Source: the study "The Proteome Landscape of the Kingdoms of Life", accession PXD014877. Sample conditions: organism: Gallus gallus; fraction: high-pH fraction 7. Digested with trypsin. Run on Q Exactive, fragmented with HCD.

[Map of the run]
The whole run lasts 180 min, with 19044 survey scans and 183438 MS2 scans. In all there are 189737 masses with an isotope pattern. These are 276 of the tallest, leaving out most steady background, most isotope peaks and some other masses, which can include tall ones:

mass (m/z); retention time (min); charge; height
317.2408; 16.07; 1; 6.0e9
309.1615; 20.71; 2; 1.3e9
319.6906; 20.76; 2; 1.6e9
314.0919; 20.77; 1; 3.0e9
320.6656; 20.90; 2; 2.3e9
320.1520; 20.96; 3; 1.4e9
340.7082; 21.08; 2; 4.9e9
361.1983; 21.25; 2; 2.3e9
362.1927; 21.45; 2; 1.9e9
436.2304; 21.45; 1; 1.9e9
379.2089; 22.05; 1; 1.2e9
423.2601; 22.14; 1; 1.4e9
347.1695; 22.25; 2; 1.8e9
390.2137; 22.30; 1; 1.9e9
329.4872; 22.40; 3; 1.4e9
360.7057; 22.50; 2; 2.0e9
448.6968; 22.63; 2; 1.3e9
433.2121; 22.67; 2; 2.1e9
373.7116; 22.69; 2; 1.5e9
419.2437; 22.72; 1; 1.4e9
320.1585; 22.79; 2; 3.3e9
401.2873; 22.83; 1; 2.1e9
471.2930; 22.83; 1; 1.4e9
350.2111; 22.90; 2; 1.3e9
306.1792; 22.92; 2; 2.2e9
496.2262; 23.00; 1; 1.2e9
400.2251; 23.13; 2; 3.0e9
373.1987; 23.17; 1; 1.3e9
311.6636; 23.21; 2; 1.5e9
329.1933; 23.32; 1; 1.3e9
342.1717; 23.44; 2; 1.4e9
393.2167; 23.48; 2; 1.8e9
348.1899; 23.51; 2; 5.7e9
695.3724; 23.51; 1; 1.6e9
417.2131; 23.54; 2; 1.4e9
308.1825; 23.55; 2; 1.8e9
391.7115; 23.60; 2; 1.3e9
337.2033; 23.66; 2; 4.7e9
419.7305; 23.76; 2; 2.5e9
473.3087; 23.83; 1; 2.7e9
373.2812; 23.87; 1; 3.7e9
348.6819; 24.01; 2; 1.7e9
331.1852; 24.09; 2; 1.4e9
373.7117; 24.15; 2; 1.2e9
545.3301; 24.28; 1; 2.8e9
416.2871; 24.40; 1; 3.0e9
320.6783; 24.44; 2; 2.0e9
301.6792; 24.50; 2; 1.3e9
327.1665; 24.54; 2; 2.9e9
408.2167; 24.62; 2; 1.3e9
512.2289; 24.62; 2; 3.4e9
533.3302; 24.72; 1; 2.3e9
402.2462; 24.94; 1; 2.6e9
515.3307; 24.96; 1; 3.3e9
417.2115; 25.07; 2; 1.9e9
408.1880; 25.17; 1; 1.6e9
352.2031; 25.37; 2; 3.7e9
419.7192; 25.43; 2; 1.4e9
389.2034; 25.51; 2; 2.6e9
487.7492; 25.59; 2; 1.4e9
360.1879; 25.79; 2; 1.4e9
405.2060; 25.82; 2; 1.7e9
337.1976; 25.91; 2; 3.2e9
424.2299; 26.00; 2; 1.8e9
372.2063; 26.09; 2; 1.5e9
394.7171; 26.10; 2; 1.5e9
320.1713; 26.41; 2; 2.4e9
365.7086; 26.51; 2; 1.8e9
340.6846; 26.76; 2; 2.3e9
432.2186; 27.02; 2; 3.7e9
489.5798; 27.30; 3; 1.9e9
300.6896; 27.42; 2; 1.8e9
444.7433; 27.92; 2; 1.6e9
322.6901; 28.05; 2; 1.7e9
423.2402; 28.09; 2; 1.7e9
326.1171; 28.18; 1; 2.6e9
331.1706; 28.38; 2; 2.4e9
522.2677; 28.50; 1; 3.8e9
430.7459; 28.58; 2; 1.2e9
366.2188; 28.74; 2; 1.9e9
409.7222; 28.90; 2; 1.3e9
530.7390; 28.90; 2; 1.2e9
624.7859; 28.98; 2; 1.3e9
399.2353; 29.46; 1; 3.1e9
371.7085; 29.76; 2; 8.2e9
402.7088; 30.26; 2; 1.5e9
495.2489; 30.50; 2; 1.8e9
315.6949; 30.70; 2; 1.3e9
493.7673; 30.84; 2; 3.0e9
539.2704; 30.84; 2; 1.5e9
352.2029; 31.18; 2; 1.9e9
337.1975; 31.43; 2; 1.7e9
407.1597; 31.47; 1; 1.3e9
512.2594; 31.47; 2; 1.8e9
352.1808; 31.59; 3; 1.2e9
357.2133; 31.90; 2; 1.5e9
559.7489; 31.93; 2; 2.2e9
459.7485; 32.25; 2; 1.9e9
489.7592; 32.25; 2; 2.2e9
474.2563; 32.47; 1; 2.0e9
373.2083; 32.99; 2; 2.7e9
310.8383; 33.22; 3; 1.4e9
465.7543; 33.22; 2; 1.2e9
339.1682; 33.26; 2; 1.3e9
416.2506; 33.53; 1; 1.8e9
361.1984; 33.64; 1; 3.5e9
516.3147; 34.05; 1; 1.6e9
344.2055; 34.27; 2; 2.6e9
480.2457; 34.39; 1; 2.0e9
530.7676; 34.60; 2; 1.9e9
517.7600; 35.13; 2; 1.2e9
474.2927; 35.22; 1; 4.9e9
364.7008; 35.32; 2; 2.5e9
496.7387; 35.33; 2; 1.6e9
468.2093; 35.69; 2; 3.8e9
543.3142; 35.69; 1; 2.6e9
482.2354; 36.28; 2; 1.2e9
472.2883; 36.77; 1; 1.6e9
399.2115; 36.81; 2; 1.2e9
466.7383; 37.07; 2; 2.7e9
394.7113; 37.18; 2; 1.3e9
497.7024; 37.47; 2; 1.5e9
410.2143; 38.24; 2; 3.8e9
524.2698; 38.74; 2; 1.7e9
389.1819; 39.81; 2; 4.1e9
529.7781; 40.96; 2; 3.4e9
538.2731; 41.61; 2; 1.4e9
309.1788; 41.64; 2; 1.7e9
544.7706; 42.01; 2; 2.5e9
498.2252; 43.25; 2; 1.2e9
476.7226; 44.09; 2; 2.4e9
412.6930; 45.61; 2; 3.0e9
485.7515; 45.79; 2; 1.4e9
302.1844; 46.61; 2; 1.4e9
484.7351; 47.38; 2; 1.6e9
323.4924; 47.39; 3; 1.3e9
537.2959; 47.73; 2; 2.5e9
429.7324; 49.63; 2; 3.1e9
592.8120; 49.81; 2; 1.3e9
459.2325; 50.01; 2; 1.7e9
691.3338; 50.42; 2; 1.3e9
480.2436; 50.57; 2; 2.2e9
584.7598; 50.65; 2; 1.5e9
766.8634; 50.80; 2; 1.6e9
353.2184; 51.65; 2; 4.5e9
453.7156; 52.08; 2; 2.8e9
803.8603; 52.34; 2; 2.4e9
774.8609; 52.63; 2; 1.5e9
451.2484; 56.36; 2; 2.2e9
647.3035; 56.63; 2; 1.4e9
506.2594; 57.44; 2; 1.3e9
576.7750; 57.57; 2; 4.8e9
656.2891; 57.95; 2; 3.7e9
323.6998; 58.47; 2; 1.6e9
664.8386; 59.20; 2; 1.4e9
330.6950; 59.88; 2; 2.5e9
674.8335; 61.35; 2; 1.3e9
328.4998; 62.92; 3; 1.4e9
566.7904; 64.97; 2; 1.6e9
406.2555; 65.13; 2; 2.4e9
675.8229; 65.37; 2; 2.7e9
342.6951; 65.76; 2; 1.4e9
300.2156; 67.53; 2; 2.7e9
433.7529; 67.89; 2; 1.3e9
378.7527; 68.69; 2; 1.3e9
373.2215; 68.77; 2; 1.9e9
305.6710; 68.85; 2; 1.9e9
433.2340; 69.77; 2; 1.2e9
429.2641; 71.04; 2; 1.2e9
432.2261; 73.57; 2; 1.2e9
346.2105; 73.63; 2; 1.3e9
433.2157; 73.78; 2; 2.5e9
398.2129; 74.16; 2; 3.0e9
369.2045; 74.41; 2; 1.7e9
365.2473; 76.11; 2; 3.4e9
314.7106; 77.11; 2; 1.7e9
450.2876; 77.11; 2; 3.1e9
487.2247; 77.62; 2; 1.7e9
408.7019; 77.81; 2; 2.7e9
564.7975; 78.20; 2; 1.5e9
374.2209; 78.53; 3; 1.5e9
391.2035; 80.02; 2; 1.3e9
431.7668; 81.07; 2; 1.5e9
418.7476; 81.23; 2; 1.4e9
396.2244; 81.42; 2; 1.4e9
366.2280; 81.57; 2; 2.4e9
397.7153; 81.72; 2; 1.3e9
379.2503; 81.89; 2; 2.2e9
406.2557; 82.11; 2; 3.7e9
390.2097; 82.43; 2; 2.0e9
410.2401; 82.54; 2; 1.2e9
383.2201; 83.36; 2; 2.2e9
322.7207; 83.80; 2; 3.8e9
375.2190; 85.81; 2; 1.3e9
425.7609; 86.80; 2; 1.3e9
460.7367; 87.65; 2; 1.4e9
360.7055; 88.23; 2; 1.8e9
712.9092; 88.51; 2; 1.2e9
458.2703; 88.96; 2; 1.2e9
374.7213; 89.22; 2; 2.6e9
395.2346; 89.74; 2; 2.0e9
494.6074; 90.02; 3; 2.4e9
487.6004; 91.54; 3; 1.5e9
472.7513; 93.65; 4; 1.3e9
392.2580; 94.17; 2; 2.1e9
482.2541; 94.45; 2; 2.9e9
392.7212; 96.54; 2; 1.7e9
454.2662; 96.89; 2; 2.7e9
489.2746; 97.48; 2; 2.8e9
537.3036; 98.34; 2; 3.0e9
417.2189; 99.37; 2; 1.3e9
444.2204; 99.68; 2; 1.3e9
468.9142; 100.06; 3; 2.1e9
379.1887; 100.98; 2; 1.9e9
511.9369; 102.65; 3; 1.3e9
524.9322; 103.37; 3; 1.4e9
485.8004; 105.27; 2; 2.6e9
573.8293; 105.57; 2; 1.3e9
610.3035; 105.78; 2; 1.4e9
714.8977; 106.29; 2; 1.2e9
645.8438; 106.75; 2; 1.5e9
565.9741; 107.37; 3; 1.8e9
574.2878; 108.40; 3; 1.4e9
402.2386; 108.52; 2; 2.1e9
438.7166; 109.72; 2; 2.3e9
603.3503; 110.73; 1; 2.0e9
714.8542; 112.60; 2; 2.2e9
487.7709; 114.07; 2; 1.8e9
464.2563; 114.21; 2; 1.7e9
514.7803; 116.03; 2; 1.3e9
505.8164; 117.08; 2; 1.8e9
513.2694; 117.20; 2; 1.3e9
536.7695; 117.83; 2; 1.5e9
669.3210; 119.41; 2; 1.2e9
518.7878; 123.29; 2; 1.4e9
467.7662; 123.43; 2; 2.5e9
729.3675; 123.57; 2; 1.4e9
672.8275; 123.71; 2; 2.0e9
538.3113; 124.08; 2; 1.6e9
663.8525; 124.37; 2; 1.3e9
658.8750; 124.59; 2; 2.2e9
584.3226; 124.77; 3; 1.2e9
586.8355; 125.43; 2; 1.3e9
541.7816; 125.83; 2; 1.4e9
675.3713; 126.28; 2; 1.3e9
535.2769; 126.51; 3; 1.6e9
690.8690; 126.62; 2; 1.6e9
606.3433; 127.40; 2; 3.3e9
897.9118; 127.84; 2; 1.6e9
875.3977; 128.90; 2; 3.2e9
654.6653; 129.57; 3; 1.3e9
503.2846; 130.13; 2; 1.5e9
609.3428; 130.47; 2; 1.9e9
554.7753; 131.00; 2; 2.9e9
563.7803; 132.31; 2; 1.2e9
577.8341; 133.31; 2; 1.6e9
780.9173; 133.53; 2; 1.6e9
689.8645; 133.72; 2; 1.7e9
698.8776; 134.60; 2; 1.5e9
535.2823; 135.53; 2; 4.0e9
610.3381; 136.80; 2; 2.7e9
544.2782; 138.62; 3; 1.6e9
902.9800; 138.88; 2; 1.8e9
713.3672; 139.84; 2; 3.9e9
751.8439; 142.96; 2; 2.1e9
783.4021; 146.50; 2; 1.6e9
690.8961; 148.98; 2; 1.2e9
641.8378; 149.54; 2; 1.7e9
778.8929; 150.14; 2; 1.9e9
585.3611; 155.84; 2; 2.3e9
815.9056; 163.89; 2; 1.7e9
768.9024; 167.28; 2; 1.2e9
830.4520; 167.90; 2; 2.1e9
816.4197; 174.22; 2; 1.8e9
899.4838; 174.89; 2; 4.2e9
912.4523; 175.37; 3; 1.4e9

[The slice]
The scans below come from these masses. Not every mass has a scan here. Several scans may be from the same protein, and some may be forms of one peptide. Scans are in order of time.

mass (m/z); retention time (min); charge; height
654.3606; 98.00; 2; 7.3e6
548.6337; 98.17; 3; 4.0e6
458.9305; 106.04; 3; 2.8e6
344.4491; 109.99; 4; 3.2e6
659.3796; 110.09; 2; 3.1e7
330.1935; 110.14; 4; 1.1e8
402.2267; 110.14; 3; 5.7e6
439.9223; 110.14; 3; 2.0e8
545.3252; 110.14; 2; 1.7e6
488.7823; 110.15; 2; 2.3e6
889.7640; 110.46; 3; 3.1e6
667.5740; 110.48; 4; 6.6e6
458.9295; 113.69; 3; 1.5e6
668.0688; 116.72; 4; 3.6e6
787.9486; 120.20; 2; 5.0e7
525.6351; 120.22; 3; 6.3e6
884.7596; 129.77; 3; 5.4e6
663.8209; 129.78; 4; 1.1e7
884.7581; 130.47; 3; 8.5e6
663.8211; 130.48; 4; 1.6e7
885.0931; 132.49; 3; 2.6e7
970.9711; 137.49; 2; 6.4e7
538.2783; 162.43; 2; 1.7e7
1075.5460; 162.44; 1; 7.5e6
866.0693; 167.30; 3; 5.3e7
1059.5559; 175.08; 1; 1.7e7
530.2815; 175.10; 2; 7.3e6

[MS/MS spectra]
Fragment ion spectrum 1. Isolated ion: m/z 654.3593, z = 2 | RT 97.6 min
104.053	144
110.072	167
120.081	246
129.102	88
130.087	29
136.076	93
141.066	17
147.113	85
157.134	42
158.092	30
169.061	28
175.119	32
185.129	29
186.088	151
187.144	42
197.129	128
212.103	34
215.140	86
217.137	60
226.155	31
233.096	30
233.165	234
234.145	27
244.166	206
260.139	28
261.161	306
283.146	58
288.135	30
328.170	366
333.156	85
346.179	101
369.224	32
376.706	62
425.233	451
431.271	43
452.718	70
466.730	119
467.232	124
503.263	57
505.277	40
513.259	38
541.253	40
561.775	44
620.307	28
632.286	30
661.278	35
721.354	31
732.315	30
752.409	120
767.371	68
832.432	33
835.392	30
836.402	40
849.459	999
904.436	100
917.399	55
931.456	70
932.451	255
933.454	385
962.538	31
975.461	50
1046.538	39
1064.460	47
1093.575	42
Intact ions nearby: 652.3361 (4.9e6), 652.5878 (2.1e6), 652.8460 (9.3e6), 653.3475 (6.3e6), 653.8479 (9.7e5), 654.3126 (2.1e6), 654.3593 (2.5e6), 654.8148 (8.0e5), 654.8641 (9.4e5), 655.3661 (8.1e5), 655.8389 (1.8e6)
Best candidate: ITMIPPSAQPPR
ID confidence: 99%
From: Eukaryotic translation initiation factor 4 gamma 2 (NAT1, Q5KTT9)
Fragment assignments:
  849.459 y(8)
  425.233 y(8)^2
  328.170 b(3)-18
  104.053 imm(M)
  197.129 b(2)-18
  752.409 y(7)
  346.179 b(3)
  215.140 b(2)
  376.706 y(7)^2
  187.144 a(2)
  1093.575 y(10)
  832.432 y(8)-17
  175.119 y(1)
  369.224 y(3)
  962.538 y(9)
  158.092 y(1)-17
  233.096 internal TM

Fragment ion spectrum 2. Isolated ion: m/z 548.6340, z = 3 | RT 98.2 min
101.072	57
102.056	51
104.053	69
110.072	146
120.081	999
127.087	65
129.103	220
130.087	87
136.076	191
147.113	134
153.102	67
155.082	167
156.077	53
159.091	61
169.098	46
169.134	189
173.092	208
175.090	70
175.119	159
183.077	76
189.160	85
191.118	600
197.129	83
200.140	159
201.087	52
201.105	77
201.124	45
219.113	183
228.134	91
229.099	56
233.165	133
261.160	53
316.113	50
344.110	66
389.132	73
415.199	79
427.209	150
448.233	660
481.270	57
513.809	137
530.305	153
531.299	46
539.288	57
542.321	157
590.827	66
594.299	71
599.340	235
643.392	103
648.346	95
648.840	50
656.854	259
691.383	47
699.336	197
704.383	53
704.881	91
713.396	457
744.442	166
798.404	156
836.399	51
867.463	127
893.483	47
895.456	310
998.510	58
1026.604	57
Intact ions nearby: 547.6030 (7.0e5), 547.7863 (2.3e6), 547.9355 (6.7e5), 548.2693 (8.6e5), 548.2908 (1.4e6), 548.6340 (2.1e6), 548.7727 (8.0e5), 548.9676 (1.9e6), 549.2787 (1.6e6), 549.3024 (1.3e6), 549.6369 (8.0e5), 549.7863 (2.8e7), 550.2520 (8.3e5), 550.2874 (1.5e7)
Best candidate: AFLDNGPK[Carbamidomethyl]TINQIR
ID confidence: 50%
Not ruled out: AFIDNGPK[Carbamidomethyl]TINQIR (20%)
From: Eukaryotic translation initiation factor 4 gamma 2 (NAT1, Q5KTT9), if the peptide is right
Fragment assignments for the first candidate:
  120.081 imm(F)
  191.118 a(2)
  713.396 y(12)^2
  656.854 y(11)^2
  599.340 y(10)^2
  219.113 b(2)
  155.082 internal GP
  744.442 y(6)
  200.140 internal IN-28
  175.119 y(1)
  542.321 y(9)^2
  530.305 y(4)
  513.809 y(8)^2
  233.165 internal FL-28
  643.392 y(5)
  648.346 y(11)-17^2
  228.134 internal IN
  704.881 y(12)-17^2
  201.105 b(2)-18
  590.827 y(10)-17^2
  127.087 internal GP-28
  1026.604 y(8)
  101.072 imm(Q)
  261.160 internal FL
  704.383 y(12)-18^2

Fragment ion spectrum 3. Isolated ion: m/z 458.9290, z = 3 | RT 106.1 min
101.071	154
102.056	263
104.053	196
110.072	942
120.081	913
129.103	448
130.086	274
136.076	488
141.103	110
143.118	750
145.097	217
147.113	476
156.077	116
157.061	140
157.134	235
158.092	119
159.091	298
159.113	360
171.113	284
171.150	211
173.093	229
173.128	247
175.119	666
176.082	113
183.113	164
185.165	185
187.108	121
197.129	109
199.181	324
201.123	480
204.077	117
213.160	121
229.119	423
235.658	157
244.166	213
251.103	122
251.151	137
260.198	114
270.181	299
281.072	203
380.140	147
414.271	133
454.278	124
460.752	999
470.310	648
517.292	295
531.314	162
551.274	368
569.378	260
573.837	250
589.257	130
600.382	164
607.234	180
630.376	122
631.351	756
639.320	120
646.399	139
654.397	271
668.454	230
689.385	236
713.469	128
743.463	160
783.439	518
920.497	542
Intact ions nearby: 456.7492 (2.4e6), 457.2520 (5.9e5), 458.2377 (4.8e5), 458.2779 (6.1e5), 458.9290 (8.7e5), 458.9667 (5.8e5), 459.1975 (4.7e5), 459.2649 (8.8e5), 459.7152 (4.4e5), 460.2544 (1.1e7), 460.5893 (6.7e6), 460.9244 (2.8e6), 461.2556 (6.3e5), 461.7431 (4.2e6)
Best candidate: LDLIHESILH[Carbamidomethyl]K
ID confidence: 75%
From: Eukaryotic translation initiation factor 4 gamma 2 (NAT1, Q5KTT9), if the peptide is right
Fragment assignments:
  460.752 y(7)^2
  110.072 imm(H)
  631.351 y(10)^2
  920.497 y(7)
  783.439 y(6)
  201.123 a(2)
  147.113 y(1)
  129.103 y(1)-18
  229.119 b(2)
  517.292 y(8)^2
  130.086 y(1)-17
  654.397 y(5)
  102.056 imm(E)
  573.837 y(9)^2
  454.278 y(3)

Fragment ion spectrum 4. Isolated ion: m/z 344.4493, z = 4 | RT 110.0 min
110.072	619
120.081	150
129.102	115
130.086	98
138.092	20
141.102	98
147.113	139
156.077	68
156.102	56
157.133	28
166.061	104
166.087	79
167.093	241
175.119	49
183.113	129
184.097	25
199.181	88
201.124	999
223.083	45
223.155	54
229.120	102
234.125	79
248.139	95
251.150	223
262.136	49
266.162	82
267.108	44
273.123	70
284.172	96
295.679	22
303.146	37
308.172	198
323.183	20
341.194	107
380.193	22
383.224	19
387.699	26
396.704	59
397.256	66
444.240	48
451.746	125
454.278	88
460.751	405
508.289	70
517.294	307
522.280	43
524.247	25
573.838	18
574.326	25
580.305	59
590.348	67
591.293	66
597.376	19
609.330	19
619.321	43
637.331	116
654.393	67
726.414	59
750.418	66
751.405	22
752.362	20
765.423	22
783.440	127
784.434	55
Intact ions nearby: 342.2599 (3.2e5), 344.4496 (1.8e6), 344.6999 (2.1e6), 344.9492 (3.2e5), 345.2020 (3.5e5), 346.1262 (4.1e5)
Best candidate: LDLIHESILH[Carbamidomethyl]K
ID confidence: 65%
Not ruled out: LDLIHE[Carbamidomethyl]SILHK (5%)
From: Eukaryotic translation initiation factor 4 gamma 2 (NAT1, Q5KTT9), if the peptide is right
Fragment assignments for the first candidate:
  201.124 a(2)
  110.072 imm(H)
  460.751 y(7)^2
  517.294 y(8)^2
  251.150 internal IH
  308.172 internal LH[Carbamidomethyl]
  147.113 y(1)
  783.440 y(6)
  451.746 y(7)-18^2
  129.102 y(1)-18
  341.194 y(2)
  229.120 b(2)
  130.086 y(1)-17
  454.278 y(3)
  508.289 y(8)-18^2
  654.393 y(5)
  223.155 internal IH-28
  267.108 internal HE
  380.193 internal IHE
  765.423 y(6)-18
  323.183 y(2)-18
  573.838 y(9)^2

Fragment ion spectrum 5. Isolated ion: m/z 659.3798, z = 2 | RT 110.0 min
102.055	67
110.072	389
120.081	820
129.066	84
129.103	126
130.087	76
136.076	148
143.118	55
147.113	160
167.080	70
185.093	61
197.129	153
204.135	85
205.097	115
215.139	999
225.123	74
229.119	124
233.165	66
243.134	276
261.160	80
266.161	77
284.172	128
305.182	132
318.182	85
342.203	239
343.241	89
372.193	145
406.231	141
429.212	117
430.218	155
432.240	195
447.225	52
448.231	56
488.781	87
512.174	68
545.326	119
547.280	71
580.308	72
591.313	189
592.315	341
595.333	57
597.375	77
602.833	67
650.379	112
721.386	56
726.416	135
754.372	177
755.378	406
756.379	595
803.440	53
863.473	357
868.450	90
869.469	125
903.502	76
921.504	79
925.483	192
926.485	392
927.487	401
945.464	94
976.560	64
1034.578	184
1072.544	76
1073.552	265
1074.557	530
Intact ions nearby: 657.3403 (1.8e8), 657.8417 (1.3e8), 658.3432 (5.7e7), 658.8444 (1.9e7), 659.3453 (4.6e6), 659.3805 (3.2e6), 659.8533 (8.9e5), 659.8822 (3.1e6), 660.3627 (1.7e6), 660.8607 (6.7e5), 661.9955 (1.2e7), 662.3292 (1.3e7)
Best candidate: LDLIHESILHK
ID confidence: 99%
From: Eukaryotic translation initiation factor 4 gamma 2 (NAT1, Q5KTT9)
Fragment assignments:
  110.072 imm(H)
  863.473 y(7)
  342.203 b(3)
  432.240 y(7)^2
  147.113 y(1)
  726.416 y(6)
  284.172 y(2)
  129.103 y(1)-18
  229.119 b(2)
  545.326 y(9)^2
  650.379 prec-18^2
  488.781 y(8)^2
  921.504 b(8)
  266.161 y(2)-18
  597.375 y(5)
  130.087 y(1)-17
  903.502 b(8)-18
  102.055 imm(E)
  602.833 y(10)^2
  976.560 y(8)
  721.386 b(6)

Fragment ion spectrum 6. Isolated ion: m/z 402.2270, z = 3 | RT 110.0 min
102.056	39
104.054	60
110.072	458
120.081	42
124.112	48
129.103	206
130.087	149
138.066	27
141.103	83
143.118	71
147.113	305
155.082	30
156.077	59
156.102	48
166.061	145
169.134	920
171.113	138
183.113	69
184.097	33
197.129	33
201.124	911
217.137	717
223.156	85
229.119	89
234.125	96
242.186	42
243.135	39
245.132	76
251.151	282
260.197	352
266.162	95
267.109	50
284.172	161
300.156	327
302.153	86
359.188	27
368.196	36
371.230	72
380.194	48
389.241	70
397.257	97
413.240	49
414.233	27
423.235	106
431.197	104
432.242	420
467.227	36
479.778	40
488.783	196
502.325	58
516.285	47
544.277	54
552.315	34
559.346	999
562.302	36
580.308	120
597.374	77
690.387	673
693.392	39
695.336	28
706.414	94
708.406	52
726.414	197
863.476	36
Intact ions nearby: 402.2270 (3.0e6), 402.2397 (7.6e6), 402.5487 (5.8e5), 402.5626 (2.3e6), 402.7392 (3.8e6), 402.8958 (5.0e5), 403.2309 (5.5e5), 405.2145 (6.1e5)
Against scan 5, this peptide measures about 113.09 Da lighter. Recurring here: that scan's y(1), y(2), y(5), y(6), y(7), y(7)^2 and y(8)^2. Shifted by that mass: scan 5's b(3) to 229.119 (b(2) here).
Best candidate: DLIHESILHK
ID confidence: 99%
From: Eukaryotic translation initiation factor 4 gamma 2 (NAT1, Q5KTT9)
Fragment assignments:
  201.124 a(2)
  110.072 imm(H)
  432.242 y(7)^2
  147.113 y(1)
  129.103 y(1)-18
  726.414 y(6)
  488.783 y(8)^2
  284.172 y(2)
  130.087 y(1)-17
  423.235 y(7)-18^2
  397.257 y(3)
  266.162 y(2)-18
  229.119 b(2)
  597.374 y(5)
  708.406 y(6)-18
  380.194 internal IHE
  479.778 y(8)-18^2
  102.056 imm(E)
  863.476 y(7)
  467.227 internal IHES
  695.336 b(6)

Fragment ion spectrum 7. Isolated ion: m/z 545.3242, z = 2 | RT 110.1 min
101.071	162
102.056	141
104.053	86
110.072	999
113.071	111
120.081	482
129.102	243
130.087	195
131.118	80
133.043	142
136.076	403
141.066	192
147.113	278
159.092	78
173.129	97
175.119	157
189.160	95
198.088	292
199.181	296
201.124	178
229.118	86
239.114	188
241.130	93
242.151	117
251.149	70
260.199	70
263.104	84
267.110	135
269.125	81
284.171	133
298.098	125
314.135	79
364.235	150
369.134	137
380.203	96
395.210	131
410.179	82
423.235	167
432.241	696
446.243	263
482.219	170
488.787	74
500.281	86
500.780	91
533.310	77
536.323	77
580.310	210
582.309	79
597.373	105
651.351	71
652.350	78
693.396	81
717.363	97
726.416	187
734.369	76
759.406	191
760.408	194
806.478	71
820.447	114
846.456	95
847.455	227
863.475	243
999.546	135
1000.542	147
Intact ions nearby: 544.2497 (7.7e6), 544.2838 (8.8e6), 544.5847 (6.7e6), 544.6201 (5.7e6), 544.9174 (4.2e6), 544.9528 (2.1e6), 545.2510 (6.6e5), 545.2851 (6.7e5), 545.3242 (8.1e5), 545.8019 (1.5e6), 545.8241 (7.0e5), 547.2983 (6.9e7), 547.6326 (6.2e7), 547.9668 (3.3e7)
Against scan 6, this peptide measures about 115.03 Da lighter. The two peak together, so the shorter may have broken off the longer in the ion source. The peaks in common include scan 6's y(1), y(2), y(5), y(6), y(7), y(7)^2 and y(8)^2. Moved by the same mass: scan 6's b(6) to 580.310 (b(5) here).
Best candidate: LIHESILHK
ID confidence: 99%
From: Eukaryotic translation initiation factor 4 gamma 2 (NAT1, Q5KTT9)
Fragment assignments:
  110.072 imm(H)
  432.241 y(7)^2
  199.181 a(2)
  147.113 y(1)
  863.475 y(7)
  129.102 y(1)-18
  580.310 b(5)
  130.087 y(1)-17
  726.416 y(6)
  423.235 y(7)-18^2
  364.235 b(3)
  102.056 imm(E)
  284.171 y(2)
  597.373 y(5)
  846.456 y(7)-17
  693.396 b(6)
  536.323 prec-18^2
  488.787 y(8)^2
  806.478 b(7)

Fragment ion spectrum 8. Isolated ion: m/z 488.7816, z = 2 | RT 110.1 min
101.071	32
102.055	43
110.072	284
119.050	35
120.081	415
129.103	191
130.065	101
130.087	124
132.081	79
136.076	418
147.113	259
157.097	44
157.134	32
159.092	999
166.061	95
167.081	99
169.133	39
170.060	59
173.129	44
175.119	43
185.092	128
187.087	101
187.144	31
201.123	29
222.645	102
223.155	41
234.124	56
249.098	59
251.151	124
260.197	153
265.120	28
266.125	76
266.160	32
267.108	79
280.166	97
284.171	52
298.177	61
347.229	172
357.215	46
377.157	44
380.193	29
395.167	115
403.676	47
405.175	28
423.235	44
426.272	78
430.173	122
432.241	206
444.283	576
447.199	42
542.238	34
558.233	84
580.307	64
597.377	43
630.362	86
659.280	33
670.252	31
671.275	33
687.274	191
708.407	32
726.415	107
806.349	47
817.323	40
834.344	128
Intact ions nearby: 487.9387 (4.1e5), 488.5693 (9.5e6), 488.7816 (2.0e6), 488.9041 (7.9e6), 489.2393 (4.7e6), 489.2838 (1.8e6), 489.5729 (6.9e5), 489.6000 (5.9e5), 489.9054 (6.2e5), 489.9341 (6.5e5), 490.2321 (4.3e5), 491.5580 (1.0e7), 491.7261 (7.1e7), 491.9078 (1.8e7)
Relative to scan 7, the neutral mass is about 113.09 Da lighter. The two peak together, so the shorter may have broken off the longer in the ion source. The peaks in common include that scan's y(1), y(2), y(5), y(6) and y(7)^2. Moved by the same mass: scan 7's b(3) to 251.151 (b(2) here), b(6) to 580.307 (b(5) here).
Best candidate: IHESILHK
ID confidence: 99%
From: Eukaryotic translation initiation factor 4 gamma 2 (NAT1, Q5KTT9)
Fragment assignments:
  110.072 imm(H)
  147.113 y(1)
  432.241 y(7)^2
  129.103 y(1)-18
  130.087 y(1)-17
  251.151 b(2)
  726.415 y(6)
  580.307 b(5)
  284.171 y(2)
  423.235 y(7)-18^2
  102.055 imm(E)
  597.377 y(5)
  223.155 a(2)
  708.407 y(6)-18
  266.160 y(2)-18
  380.193 b(3)

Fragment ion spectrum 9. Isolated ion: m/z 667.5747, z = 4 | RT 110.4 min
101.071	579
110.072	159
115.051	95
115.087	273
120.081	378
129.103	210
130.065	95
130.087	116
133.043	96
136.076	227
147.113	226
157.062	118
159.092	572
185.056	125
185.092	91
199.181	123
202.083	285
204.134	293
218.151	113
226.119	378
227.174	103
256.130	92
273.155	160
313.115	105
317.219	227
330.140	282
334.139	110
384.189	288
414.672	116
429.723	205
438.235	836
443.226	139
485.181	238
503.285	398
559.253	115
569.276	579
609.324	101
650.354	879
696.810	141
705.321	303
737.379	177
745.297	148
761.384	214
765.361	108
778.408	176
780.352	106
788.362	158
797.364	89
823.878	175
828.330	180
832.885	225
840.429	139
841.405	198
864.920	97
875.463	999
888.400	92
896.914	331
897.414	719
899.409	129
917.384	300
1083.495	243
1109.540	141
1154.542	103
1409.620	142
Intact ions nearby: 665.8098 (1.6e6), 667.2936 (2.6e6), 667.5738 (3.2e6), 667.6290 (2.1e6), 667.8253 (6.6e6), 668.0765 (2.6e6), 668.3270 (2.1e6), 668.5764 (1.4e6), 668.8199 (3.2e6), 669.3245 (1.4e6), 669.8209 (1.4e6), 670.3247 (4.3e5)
Best candidate: SNQLFNGHGGHLM[Oxidation]PSAQPQFGELGK
ID confidence: 99%
From: Eukaryotic translation initiation factor 4 gamma 2 (NAT1, Q5KTT9)
Fragment assignments:
  875.463 y(8)
  650.354 y(6)
  438.235 y(8)^2
  101.071 imm(Q)
  503.285 y(5)
  226.119 internal QP
  120.081 imm(F)
  896.914 b(17)^2
  705.321 b(13)^2
  204.134 y(2)
  384.189 internal PSAQ
  202.083 b(2)
  330.140 b(3)
  317.219 y(3)
  147.113 y(1)
  832.885 b(16)^2
  761.384 y(7)-17
  129.103 y(1)-18
  429.723 y(8)-17^2
  778.408 y(7)
  823.878 b(16)-18^2
  110.072 imm(H)
  788.362 b(15)-18^2
  696.810 b(13)-17^2
  443.226 b(4)
  185.056 b(2)-17
  130.087 y(1)-17
  559.253 internal PQFGE
  334.139 internal FGE
  313.115 b(3)-17
  115.051 internal GG
  256.130 internal PSA
  888.400 b(17)-17^2
  185.092 internal PS
  797.364 b(15)^2
Looks chimeric with: HAM[Oxidation]EPYTAWC[Carbamidomethyl]QDLYAK (3+), giving y(2) 218.151, b(4) 485.181, y(5) 609.324, y(6) 737.379, b(6) 745.297, y(7) 897.414, b(8) 917.384, y(8) 1083.495

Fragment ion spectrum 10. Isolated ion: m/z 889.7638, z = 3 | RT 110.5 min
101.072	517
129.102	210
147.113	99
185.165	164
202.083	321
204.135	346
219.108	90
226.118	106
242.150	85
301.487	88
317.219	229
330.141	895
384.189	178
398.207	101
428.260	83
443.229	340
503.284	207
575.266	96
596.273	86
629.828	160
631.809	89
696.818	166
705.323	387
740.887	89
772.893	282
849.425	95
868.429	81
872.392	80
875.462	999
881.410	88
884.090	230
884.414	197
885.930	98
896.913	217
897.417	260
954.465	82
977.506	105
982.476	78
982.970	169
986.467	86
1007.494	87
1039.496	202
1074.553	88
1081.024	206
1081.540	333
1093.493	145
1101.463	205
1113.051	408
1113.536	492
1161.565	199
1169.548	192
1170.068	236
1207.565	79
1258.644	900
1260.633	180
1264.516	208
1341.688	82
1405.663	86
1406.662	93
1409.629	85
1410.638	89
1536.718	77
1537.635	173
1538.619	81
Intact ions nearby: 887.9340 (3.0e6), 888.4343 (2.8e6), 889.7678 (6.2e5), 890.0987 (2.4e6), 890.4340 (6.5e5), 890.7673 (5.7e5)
The same neutral mass as scan 9, at another charge and at about the same time. Recurring here: that scan's b(4), b(13)^2, b(17)^2, y(1), y(2), y(3), y(5) and y(8).
Best candidate: SNQLFNGHGGHLM[Oxidation]PSAQPQFGELGK
ID confidence: 99%
From: Eukaryotic translation initiation factor 4 gamma 2 (NAT1, Q5KTT9)
Fragment assignments:
  875.462 y(8)
  1258.644 y(12)
  330.141 b(3)
  101.072 imm(Q)
  705.323 b(13)^2
  204.135 y(2)
  443.229 b(4)
  202.083 b(2)
  897.417 b(17)^2 isotope
  884.090 prec-17^3
  317.219 y(3)
  896.913 b(17)^2
  129.102 y(1)-18
  503.284 y(5)
  1039.496 y(20)^2
  384.189 internal PSAQ
  982.970 y(19)^2 isotope
  696.818 b(13)-17^2
  629.828 y(12)^2
  226.118 internal QP
  147.113 y(1)
  575.266 b(11)^2
  1406.662 y(13) isotope
  631.809 b(12)^2
  1410.638 b(13) isotope
  1074.553 y(10)
  1007.494 y(20)-64^2
  1405.663 y(13)
  1409.629 b(13)
  242.150 internal QL
  1341.688 y(13)-64
  868.429 prec-64^3
  982.476 y(19)^2

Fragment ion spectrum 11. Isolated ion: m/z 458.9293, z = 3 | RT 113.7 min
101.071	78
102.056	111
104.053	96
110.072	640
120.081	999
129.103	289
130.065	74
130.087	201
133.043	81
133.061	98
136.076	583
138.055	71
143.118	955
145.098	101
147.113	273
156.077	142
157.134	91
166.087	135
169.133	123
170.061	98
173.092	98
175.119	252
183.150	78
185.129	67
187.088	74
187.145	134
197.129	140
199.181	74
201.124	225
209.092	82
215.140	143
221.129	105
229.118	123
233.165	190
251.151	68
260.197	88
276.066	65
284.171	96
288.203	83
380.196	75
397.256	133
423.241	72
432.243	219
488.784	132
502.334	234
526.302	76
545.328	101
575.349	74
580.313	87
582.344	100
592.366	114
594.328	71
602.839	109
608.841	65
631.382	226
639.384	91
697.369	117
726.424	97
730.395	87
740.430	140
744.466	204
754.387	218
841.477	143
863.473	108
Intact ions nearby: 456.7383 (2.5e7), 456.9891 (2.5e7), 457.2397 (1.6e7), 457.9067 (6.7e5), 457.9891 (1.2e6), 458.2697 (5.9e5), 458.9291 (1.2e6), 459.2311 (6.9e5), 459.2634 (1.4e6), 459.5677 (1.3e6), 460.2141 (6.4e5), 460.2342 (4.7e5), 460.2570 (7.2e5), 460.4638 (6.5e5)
Compared with scan 5, this peptide measures about 57.02 Da heavier. Recurring here: that scan's y(1), y(2), y(6), y(7), y(7)^2, y(8)^2, y(9)^2 and y(10)^2.
Best candidate: [Carbamidomethyl]-LDLIHESILHK
ID confidence: 85%
From: Eukaryotic translation initiation factor 4 gamma 2 (NAT1, Q5KTT9)
Fragment assignments:
  143.118 a(1)
  110.072 imm(H)
  129.103 y(1)-18
  147.113 y(1)
  432.243 y(7)^2
  130.087 y(1)-17
  397.256 y(3)
  488.784 y(8)^2
  102.056 imm(E)
  602.839 y(10)^2
  863.473 y(7)
  545.328 y(9)^2
  726.424 y(6)
  284.171 y(2)
  380.196 internal IHE
  423.241 y(7)-18^2
  594.328 y(10)-17^2

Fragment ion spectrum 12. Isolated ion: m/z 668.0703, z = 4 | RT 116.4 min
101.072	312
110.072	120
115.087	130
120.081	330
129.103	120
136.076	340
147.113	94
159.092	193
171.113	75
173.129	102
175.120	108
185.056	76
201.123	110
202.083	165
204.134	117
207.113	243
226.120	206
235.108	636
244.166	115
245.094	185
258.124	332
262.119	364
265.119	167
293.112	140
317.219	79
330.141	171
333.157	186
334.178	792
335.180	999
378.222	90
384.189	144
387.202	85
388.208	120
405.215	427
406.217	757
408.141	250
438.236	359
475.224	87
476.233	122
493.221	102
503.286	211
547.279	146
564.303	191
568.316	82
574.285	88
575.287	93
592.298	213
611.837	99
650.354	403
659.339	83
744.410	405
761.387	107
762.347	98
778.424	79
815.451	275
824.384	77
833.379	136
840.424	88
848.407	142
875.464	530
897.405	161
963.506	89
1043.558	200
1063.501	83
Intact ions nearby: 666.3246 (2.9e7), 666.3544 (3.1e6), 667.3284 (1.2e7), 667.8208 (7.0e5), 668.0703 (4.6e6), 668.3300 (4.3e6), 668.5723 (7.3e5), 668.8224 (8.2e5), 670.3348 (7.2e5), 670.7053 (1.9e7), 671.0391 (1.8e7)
Best candidate: SNQLFN[Deamidated]GHGGHLM[Oxidation]PSAQPQFGELGK at M+1
ID confidence: 90%
From: Eukaryotic translation initiation factor 4 gamma 2 (NAT1, Q5KTT9)
Fragment assignments:
  875.464 y(8)
  650.354 y(6)
  438.236 y(8)^2
  120.081 imm(F)
  101.072 imm(Q)
  503.286 y(5)
  333.157 internal QFG
  330.141 b(3)
  202.083 b(2)
  897.405 b(17)^2
  384.189 internal PSAQ
  848.407 y(16)-17^2
  833.379 b(16)^2
  110.072 imm(H)
  129.103 y(1)-18
  204.134 y(2)
  761.387 y(7)-17
  762.347 b(7)
  147.113 y(1)
  317.219 y(3)
  824.384 b(16)-18^2
  185.056 b(2)-17

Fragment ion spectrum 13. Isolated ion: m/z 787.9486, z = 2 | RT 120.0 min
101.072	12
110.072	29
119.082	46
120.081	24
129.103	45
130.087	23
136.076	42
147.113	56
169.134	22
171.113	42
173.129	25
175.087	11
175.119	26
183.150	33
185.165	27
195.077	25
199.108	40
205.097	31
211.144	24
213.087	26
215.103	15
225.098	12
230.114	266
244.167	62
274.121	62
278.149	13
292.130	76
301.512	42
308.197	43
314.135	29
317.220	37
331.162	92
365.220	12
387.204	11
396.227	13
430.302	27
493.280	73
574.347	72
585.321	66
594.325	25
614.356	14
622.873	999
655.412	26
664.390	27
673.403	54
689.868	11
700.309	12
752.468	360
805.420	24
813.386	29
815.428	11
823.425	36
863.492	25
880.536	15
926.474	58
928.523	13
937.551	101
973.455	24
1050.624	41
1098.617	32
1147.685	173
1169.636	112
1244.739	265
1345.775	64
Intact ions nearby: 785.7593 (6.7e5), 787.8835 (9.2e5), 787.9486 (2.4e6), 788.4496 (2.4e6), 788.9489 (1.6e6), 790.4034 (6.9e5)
Best candidate: TQTPPLGQPPQLGLK
ID confidence: 99%
From: Eukaryotic translation initiation factor 4 gamma 2 (NAT1, Q5KTT9)
Fragment assignments:
  622.873 y(12)^2
  752.468 y(7)
  230.114 b(2)
  1244.739 y(12)
  1147.685 y(11)
  937.551 y(9)
  331.162 b(3)
  493.280 internal PPLGQ
  574.347 y(11)^2
  1345.775 y(13)
  147.113 y(1)
  673.403 y(13)^2
  129.103 y(1)-18
  308.197 internal PPL
  171.113 internal LG
  1050.624 y(10)
  199.108 internal TP
  317.220 y(3)
  823.425 b(8)
  183.150 internal PL-28
  314.135 b(3)-17
  664.390 y(13)-18^2
  430.302 y(4)
  655.412 y(6)
  213.087 b(2)-17
  863.492 y(8)-17
  211.144 internal PL
  805.420 b(8)-18
  130.087 y(1)-17
  614.356 y(12)-17^2
  396.227 internal PLGQ
  365.220 internal PPLG
  101.072 imm(Q)

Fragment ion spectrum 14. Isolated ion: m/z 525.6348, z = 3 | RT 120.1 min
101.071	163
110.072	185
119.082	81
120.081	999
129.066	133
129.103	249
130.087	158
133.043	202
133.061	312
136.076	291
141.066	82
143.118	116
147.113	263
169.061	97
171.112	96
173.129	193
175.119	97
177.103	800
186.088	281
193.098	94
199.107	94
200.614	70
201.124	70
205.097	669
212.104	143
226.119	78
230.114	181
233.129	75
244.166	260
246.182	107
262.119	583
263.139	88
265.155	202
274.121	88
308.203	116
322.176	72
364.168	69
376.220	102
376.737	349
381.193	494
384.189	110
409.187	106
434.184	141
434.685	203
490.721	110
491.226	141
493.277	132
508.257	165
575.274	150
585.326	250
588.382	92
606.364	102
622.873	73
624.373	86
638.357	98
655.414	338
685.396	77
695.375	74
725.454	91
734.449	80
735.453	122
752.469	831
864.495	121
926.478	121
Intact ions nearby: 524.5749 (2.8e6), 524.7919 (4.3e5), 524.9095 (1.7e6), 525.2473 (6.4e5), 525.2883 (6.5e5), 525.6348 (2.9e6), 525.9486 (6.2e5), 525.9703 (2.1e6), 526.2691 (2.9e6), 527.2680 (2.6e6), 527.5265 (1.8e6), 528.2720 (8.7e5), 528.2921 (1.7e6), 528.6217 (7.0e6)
The same neutral mass as scan 13, in a different charge state and at about the same time. The peaks in common include that scan's b(2), y(1), y(6), y(7) and y(12)^2.
Best candidate: TQTPPLGQPPQLGLK
ID confidence: 99%
From: Eukaryotic translation initiation factor 4 gamma 2 (NAT1, Q5KTT9)
Fragment assignments:
  752.469 y(7)
  376.737 y(7)^2
  655.414 y(6)
  147.113 y(1)
  129.103 y(1)-18
  230.114 b(2)
  101.071 imm(Q)
  130.087 y(1)-17
  212.104 b(2)-18
  493.277 internal PPLGQ
  606.364 internal PPQLGL
  638.357 b(6)
  695.375 b(7)
  622.873 y(12)^2

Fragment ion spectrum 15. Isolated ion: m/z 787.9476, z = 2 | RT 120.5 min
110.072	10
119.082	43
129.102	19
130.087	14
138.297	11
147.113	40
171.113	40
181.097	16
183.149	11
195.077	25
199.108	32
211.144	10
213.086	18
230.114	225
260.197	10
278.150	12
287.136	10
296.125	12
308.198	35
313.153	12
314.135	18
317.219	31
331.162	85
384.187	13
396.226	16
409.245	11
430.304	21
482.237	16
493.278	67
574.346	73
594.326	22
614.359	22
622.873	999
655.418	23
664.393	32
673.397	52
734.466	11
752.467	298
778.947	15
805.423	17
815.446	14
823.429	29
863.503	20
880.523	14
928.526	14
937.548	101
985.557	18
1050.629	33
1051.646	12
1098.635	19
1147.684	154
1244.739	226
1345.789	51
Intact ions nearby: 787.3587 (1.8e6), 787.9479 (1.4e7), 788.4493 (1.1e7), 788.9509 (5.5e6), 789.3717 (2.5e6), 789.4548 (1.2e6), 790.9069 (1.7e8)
Same neutral mass as scan 14, in a different charge state and at about the same time. The peaks in common include that scan's b(2), y(1), y(6), y(7) and y(12)^2.
Best candidate: TQTPPLGQPPQLGLK
ID confidence: 99%
From: Eukaryotic translation initiation factor 4 gamma 2 (NAT1, Q5KTT9)
Fragment assignments:
  622.873 y(12)^2
  752.467 y(7)
  1244.739 y(12)
  230.114 b(2)
  1147.684 y(11)
  937.548 y(9)
  331.162 b(3)
  574.346 y(11)^2
  493.278 internal PPLGQ
  673.397 y(13)^2
  1345.789 y(13)
  171.113 internal LG
  147.113 y(1)
  308.198 internal PPL
  1050.629 y(10)
  199.108 internal TP
  664.393 y(13)-18^2
  317.219 y(3)
  823.429 b(8)
  655.418 y(6)
  614.359 y(12)-17^2
  430.304 y(4)
  863.503 y(8)-17
  129.102 y(1)-18
  213.086 b(2)-17
  314.135 b(3)-17
  805.423 b(8)-18
  181.097 internal TP-18
  396.226 internal PLGQ
  778.947 prec-18^2
  130.087 y(1)-17
  880.523 y(8)
  313.153 b(3)-18
  409.245 internal TPPL
  183.149 internal PL-28
  260.197 y(2)
  211.144 internal PL

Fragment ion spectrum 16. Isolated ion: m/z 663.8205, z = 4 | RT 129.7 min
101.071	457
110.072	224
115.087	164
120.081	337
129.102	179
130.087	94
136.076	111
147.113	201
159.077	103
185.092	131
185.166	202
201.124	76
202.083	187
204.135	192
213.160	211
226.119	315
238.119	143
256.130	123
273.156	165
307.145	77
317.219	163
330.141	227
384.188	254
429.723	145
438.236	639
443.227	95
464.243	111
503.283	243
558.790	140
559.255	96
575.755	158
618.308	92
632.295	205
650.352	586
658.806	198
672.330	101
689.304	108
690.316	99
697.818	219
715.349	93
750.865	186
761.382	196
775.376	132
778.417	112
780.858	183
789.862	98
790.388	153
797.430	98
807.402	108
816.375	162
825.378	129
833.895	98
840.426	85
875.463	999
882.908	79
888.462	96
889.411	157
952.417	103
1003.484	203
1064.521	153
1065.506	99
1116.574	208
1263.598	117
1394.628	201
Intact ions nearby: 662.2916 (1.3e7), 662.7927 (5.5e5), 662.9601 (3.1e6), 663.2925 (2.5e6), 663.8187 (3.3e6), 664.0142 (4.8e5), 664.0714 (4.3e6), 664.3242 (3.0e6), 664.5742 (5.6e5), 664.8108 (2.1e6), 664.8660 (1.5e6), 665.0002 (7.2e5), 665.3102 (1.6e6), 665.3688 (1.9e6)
Relative to scan 10, the neutral mass is about 15.02 Da lighter. The peaks in common include scan 10's b(2), b(3), b(4), y(1), y(2), y(3), y(5) and y(8). Shifted by that mass, divided by the ion's charge: that scan's b(13) to 1394.628, b(13)^2 to 697.818, b(17)^2 to 889.411.
Best candidate: SNQLFN[Deamidated]GHGGHLMPSAQPQFGELGK
ID confidence: 90%
From: Eukaryotic translation initiation factor 4 gamma 2 (NAT1, Q5KTT9)
Fragment assignments:
  875.463 y(8)
  438.236 y(8)^2
  650.352 y(6)
  101.071 imm(Q)
  120.081 imm(F)
  226.119 internal QP
  384.188 internal PSAQ
  503.283 y(5)
  330.141 b(3)
  110.072 imm(H)
  697.818 b(13)^2
  632.295 b(12)^2
  147.113 y(1)
  1394.628 b(13)
  761.382 y(7)-17
  204.135 y(2)
  202.083 b(2)
  780.858 b(15)-18^2
  129.102 y(1)-18
  317.219 y(3)
  816.375 b(16)-18^2
  575.755 b(11)^2
  889.411 b(17)^2
  429.723 y(8)-17^2
  238.119 internal PSA-18
  185.092 internal PS
  825.378 b(16)^2
  256.130 internal PSA
  1263.598 b(12)
  778.417 y(7)
  689.304 b(13)-17^2
  159.077 internal SA
  789.862 b(15)^2
  559.255 internal PQFGE
  443.227 b(4)
  130.087 y(1)-17

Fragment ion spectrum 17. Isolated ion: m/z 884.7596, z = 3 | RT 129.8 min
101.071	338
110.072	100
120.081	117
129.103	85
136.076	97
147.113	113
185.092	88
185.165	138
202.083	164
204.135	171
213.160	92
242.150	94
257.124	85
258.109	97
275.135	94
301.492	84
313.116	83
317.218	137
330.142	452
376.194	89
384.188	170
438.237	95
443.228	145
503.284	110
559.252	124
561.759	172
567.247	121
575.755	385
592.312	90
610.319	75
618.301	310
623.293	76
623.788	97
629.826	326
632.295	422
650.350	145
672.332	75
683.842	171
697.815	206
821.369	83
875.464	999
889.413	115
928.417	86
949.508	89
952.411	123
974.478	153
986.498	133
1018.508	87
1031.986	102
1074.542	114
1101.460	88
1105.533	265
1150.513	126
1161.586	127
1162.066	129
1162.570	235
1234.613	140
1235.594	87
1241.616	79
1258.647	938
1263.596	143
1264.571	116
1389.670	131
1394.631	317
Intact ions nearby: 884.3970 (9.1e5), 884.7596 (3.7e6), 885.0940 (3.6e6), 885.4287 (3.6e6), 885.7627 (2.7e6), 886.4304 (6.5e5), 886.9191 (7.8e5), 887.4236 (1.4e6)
Same neutral mass as scan 16, at another charge and at about the same time. The peaks in common include scan 16's b(17)^2, y(1), y(2), y(3), y(5), y(6), y(8) and y(8)^2.
Best candidate: SNQLFN[Deamidated]GHGGHLMPSAQPQFGELGK
ID confidence: 98%
From: Eukaryotic translation initiation factor 4 gamma 2 (NAT1, Q5KTT9)
Fragment assignments:
  875.464 y(8)
  1258.647 y(12)
  330.142 b(3)
  632.295 b(12)^2
  575.755 b(11)^2
  101.071 imm(Q)
  629.826 y(12)^2
  1394.631 b(13)
  1105.533 y(21)^2
  1162.570 y(22)^2 isotope
  697.815 b(13)^2
  204.135 y(2)
  384.188 internal PSAQ
  202.083 b(2)
  974.478 y(19)^2
  443.228 b(4)
  650.350 y(6)
  1263.596 b(12)
  317.218 y(3)
  986.498 y(9)-17
  1389.670 y(13)
  1162.066 y(22)^2
  1161.586 y(11)
  1150.513 b(11)
  559.252 internal PQFGE
  567.247 b(11)-17^2
  120.081 imm(F)
  889.413 b(17)^2
  1074.542 y(10)
  147.113 y(1)
  503.284 y(5)
  1031.986 y(20)^2
  110.072 imm(H)
  623.788 b(12)-17^2
  438.237 y(8)^2
  242.150 internal QL
  185.092 internal PS
  1235.594 a(12)
  129.103 y(1)-18
  313.116 b(3)-17
  1241.616 y(12)-17
  623.293 b(12)-18^2
  672.332 internal PQFGEL

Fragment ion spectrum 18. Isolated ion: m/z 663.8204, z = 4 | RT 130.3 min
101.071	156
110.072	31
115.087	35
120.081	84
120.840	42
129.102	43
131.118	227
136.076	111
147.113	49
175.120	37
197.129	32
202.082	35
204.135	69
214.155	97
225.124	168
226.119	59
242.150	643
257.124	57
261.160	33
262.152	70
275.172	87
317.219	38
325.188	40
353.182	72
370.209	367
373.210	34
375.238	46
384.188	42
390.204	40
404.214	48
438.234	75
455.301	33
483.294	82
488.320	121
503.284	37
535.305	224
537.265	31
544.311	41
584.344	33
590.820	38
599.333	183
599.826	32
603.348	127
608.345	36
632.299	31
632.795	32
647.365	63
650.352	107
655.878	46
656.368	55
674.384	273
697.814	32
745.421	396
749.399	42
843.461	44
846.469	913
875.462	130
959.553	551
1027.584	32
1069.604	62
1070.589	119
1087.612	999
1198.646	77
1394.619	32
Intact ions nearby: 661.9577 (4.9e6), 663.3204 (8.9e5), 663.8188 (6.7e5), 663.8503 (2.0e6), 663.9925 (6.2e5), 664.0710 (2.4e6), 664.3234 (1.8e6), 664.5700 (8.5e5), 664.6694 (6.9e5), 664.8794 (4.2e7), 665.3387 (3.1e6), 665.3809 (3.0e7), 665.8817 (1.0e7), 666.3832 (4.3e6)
Same precursor as scan 16. Shared peaks include that scan's b(13)^2, y(1), y(2), y(3), y(5), y(6), y(8) and y(8)^2.
Best candidate: SNQLFN[Deamidated]GHGGHLMPSAQPQFGELGK
ID confidence: 70%
From: Eukaryotic translation initiation factor 4 gamma 2 (NAT1, Q5KTT9), if the peptide is right
Fragment assignments:
  101.071 imm(Q)
  875.462 y(8)
  650.352 y(6)
  120.081 imm(F)
  438.234 y(8)^2
  204.135 y(2)
  147.113 y(1)
  129.102 y(1)-18
  317.219 y(3)
  503.284 y(5)
  202.082 b(2)
  697.814 b(13)^2
  632.795 b(12)^2 isotope
  1394.619 b(13)
  110.072 imm(H)
  632.299 b(12)^2

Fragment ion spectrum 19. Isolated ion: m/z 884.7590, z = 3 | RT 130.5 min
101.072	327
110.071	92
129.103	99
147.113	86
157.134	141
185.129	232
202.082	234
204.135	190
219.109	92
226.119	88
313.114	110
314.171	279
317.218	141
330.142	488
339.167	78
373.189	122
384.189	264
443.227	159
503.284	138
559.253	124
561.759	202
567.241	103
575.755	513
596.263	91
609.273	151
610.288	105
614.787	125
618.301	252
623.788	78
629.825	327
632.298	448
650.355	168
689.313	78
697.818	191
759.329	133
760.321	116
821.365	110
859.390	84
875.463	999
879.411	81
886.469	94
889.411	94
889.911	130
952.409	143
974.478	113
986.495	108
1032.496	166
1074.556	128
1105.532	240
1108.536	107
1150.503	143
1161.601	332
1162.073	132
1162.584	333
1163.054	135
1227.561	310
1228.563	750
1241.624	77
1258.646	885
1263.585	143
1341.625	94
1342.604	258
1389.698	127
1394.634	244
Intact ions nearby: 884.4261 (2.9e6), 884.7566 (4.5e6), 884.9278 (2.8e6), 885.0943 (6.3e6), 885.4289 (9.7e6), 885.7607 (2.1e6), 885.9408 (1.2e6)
Same precursor as scan 17. The peaks in common include that scan's y(10), y(11), y(12), y(12)^2, y(13), y(19)^2, y(21)^2 and y(22)^2.
Best candidate: SNQLFN[Deamidated]GHGGHLMPSAQPQFGELGK
ID confidence: 95%
From: Eukaryotic translation initiation factor 4 gamma 2 (NAT1, Q5KTT9)
Fragment assignments:
  875.463 y(8)
  1258.646 y(12)
  575.755 b(11)^2
  330.142 b(3)
  632.298 b(12)^2
  1162.584 y(22)^2 isotope
  1161.601 y(11)
  101.072 imm(Q)
  629.825 y(12)^2
  384.189 internal PSAQ
  1394.634 b(13)
  1105.532 y(21)^2
  202.082 b(2)
  697.818 b(13)^2
  204.135 y(2)
  650.355 y(6)
  443.227 b(4)
  1150.503 b(11)
  1263.585 b(12)
  317.218 y(3)
  503.284 y(5)
  1162.073 y(22)^2
  889.911 b(17)^2 isotope
  1074.556 y(10)
  1389.698 y(13)
  559.253 internal PQFGE
  373.189 internal PQF
  974.478 y(19)^2
  313.114 b(3)-17
  986.495 y(9)-17
  567.241 b(11)-17^2
  129.103 y(1)-18
  889.411 b(17)^2
  110.071 imm(H)
  226.119 internal QP
  147.113 y(1)
  689.313 b(13)-17^2
  623.788 b(12)-17^2
  1241.624 y(12)-17

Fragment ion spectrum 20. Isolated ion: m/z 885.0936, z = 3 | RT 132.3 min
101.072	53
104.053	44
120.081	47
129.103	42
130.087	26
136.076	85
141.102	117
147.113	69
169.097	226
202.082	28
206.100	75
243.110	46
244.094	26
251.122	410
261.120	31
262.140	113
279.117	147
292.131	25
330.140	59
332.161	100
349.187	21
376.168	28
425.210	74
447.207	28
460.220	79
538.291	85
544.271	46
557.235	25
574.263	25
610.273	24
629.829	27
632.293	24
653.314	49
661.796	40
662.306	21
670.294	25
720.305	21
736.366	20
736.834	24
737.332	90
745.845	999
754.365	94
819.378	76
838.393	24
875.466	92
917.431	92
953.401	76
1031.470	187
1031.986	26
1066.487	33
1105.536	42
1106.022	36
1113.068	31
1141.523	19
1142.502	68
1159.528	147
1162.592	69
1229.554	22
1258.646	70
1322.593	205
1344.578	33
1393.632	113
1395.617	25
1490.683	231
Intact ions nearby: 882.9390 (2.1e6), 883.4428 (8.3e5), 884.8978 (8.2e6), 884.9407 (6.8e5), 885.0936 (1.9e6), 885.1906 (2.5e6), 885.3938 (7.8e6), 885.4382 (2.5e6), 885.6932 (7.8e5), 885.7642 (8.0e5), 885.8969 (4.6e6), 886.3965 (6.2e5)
Best candidate: no confident match

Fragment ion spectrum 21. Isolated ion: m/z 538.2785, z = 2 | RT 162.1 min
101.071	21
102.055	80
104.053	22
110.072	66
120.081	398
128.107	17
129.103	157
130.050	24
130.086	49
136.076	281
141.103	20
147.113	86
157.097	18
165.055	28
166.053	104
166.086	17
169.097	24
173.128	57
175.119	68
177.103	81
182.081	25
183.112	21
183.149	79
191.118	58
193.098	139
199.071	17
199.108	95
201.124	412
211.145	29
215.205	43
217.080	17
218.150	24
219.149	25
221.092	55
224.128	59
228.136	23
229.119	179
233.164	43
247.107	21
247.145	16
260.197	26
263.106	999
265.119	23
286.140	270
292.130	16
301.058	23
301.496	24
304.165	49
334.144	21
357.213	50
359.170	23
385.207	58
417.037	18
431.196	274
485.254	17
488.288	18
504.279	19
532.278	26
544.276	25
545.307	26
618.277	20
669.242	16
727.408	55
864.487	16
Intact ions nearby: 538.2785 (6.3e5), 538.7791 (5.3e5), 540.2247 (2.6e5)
Best candidate: DLGVFIPAPM[Oxidation]
ID confidence: 99%
From: Eukaryotic translation initiation factor 4 gamma 2 (NAT1, Q5KTT9)
Fragment assignments:
  263.106 y(2)
  201.124 a(2)
  120.081 imm(F)
  431.196 y(4)
  286.140 b(3)
  229.119 b(2)
  129.103 internal GV-28
  166.053 y(1)
  199.108 y(2)-64
  102.055 y(1)-64
  183.149 internal IP-28
  385.207 b(4)
  357.213 a(4)
  304.165 internal GVF
  211.145 internal IP
  532.278 b(5)
  219.149 internal VF-28
  544.276 y(5)
  169.097 internal PA
  104.053 imm(M)
  334.144 y(3)
  141.103 internal PA-28
  504.279 a(5)
  157.097 internal GV
  247.145 internal VF

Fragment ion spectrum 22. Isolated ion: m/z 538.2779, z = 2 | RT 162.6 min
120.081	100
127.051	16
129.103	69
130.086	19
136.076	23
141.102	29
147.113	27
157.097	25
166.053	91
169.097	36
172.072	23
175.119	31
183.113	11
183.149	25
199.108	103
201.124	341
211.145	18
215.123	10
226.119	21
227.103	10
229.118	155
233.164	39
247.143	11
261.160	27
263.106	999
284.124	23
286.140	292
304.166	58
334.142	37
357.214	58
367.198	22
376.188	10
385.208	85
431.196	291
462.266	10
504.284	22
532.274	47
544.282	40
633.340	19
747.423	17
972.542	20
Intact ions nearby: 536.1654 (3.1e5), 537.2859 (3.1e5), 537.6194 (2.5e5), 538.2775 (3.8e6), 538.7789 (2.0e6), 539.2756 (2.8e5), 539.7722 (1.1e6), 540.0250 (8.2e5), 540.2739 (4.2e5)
Same precursor as scan 21. Recurring here: scan 21's b(3), b(4), b(5), y(1), y(2), y(3), y(4) and y(5).
Best candidate: DLGVFIPAPM[Oxidation]
ID confidence: 99%
From: Eukaryotic translation initiation factor 4 gamma 2 (NAT1, Q5KTT9)
Fragment assignments:
  263.106 y(2)
  201.124 a(2)
  286.140 b(3)
  431.196 y(4)
  229.118 b(2)
  199.108 y(2)-64
  120.081 imm(F)
  166.053 y(1)
  385.208 b(4)
  129.103 internal GV-28
  357.214 a(4)
  304.166 internal GVF
  532.274 b(5)
  544.282 y(5)
  233.164 internal FI-28
  334.142 y(3)
  169.097 internal PA
  141.102 internal PA-28
  261.160 internal FI
  183.149 internal IP-28
  157.097 internal GV
  367.198 b(4)-18
  504.284 a(5)
  211.145 internal IP
  247.143 internal VF

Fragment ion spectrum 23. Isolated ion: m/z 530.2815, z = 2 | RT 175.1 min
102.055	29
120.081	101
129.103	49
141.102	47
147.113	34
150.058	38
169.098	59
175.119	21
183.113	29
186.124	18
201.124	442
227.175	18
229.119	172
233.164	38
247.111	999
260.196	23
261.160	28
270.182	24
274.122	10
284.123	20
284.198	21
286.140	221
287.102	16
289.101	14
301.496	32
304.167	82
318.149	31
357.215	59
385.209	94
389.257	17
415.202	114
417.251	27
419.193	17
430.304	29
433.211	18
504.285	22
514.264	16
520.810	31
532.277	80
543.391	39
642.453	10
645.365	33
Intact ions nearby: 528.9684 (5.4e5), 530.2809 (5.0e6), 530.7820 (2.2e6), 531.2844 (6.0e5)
Against scan 22, the neutral mass is about 15.99 Da lighter. The peaks in common include scan 22's b(2), b(3), b(4) and b(5). Moved by the same mass: that scan's y(1) to 150.058, y(2) to 247.111, y(3) to 318.149, y(4) to 415.202.
Best candidate: DLGVFIPAPM
ID confidence: 99%
From: Eukaryotic translation initiation factor 4 gamma 2 (NAT1, Q5KTT9)
Fragment assignments:
  247.111 y(2)
  201.124 a(2)
  286.140 b(3)
  229.119 b(2)
  415.202 y(4)
  120.081 imm(F)
  385.209 b(4)
  304.167 internal GVF
  532.277 b(5)
  169.098 internal PA
  357.215 a(4)
  141.102 internal PA-28
  233.164 internal FI-28
  150.058 y(1)
  645.365 b(6)
  318.149 y(3)
  261.160 internal FI
  417.251 internal LGVF
  270.182 internal LGV
  504.285 a(5)
  514.264 b(5)-18

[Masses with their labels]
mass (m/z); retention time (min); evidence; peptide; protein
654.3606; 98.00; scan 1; ITMIPPSAQPPR; NAT1
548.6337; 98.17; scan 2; AFLDNGPK[Carbamidomethyl]TINQIR (uncertain); NAT1, if the peptide is right
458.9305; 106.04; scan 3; LDLIHESILH[Carbamidomethyl]K (uncertain); NAT1, if the peptide is right
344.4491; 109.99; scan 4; LDLIHESILH[Carbamidomethyl]K (uncertain); NAT1, if the peptide is right
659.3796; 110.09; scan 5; LDLIHESILHK; NAT1
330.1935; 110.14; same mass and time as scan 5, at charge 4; LDLIHESILHK; NAT1
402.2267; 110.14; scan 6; DLIHESILHK; NAT1
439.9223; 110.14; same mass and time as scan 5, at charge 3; LDLIHESILHK; NAT1
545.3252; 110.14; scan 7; LIHESILHK; NAT1
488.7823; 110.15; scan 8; IHESILHK; NAT1
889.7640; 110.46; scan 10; SNQLFNGHGGHLM[Oxidation]PSAQPQFGELGK; NAT1
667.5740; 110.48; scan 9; SNQLFNGHGGHLM[Oxidation]PSAQPQFGELGK; NAT1
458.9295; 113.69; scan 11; [Carbamidomethyl]-LDLIHESILHK; NAT1
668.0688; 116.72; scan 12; SNQLFN[Deamidated]GHGGHLM[Oxidation]PSAQPQFGELGK at M+1; NAT1
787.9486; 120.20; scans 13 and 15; TQTPPLGQPPQLGLK; NAT1
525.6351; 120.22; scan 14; TQTPPLGQPPQLGLK; NAT1
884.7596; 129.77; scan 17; SNQLFN[Deamidated]GHGGHLMPSAQPQFGELGK; NAT1
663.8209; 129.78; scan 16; SNQLFN[Deamidated]GHGGHLMPSAQPQFGELGK; NAT1
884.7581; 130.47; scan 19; SNQLFN[Deamidated]GHGGHLMPSAQPQFGELGK; NAT1
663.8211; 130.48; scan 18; SNQLFN[Deamidated]GHGGHLMPSAQPQFGELGK (uncertain); NAT1, if the peptide is right
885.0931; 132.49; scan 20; no label; -
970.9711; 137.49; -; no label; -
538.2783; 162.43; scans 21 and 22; DLGVFIPAPM[Oxidation]; NAT1
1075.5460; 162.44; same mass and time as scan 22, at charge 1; DLGVFIPAPM[Oxidation]; NAT1
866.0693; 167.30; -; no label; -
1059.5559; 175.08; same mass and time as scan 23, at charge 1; DLGVFIPAPM; NAT1
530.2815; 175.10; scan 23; DLGVFIPAPM; NAT1

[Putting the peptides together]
- Scans 1, 5, 6, 7, 8, 9, 10, 11, 12, 13, 14, 15, 16, 17, 19, 21, 22 and 23: 8 peptides of Eukaryotic translation initiation factor 4 gamma 2 (NAT1, Q5KTT9). These scans cover residues 215-225, 328-337, 398-422 and 451-477 of its 864 residues. Scans 2, 3, 4 and 18 may belong here too.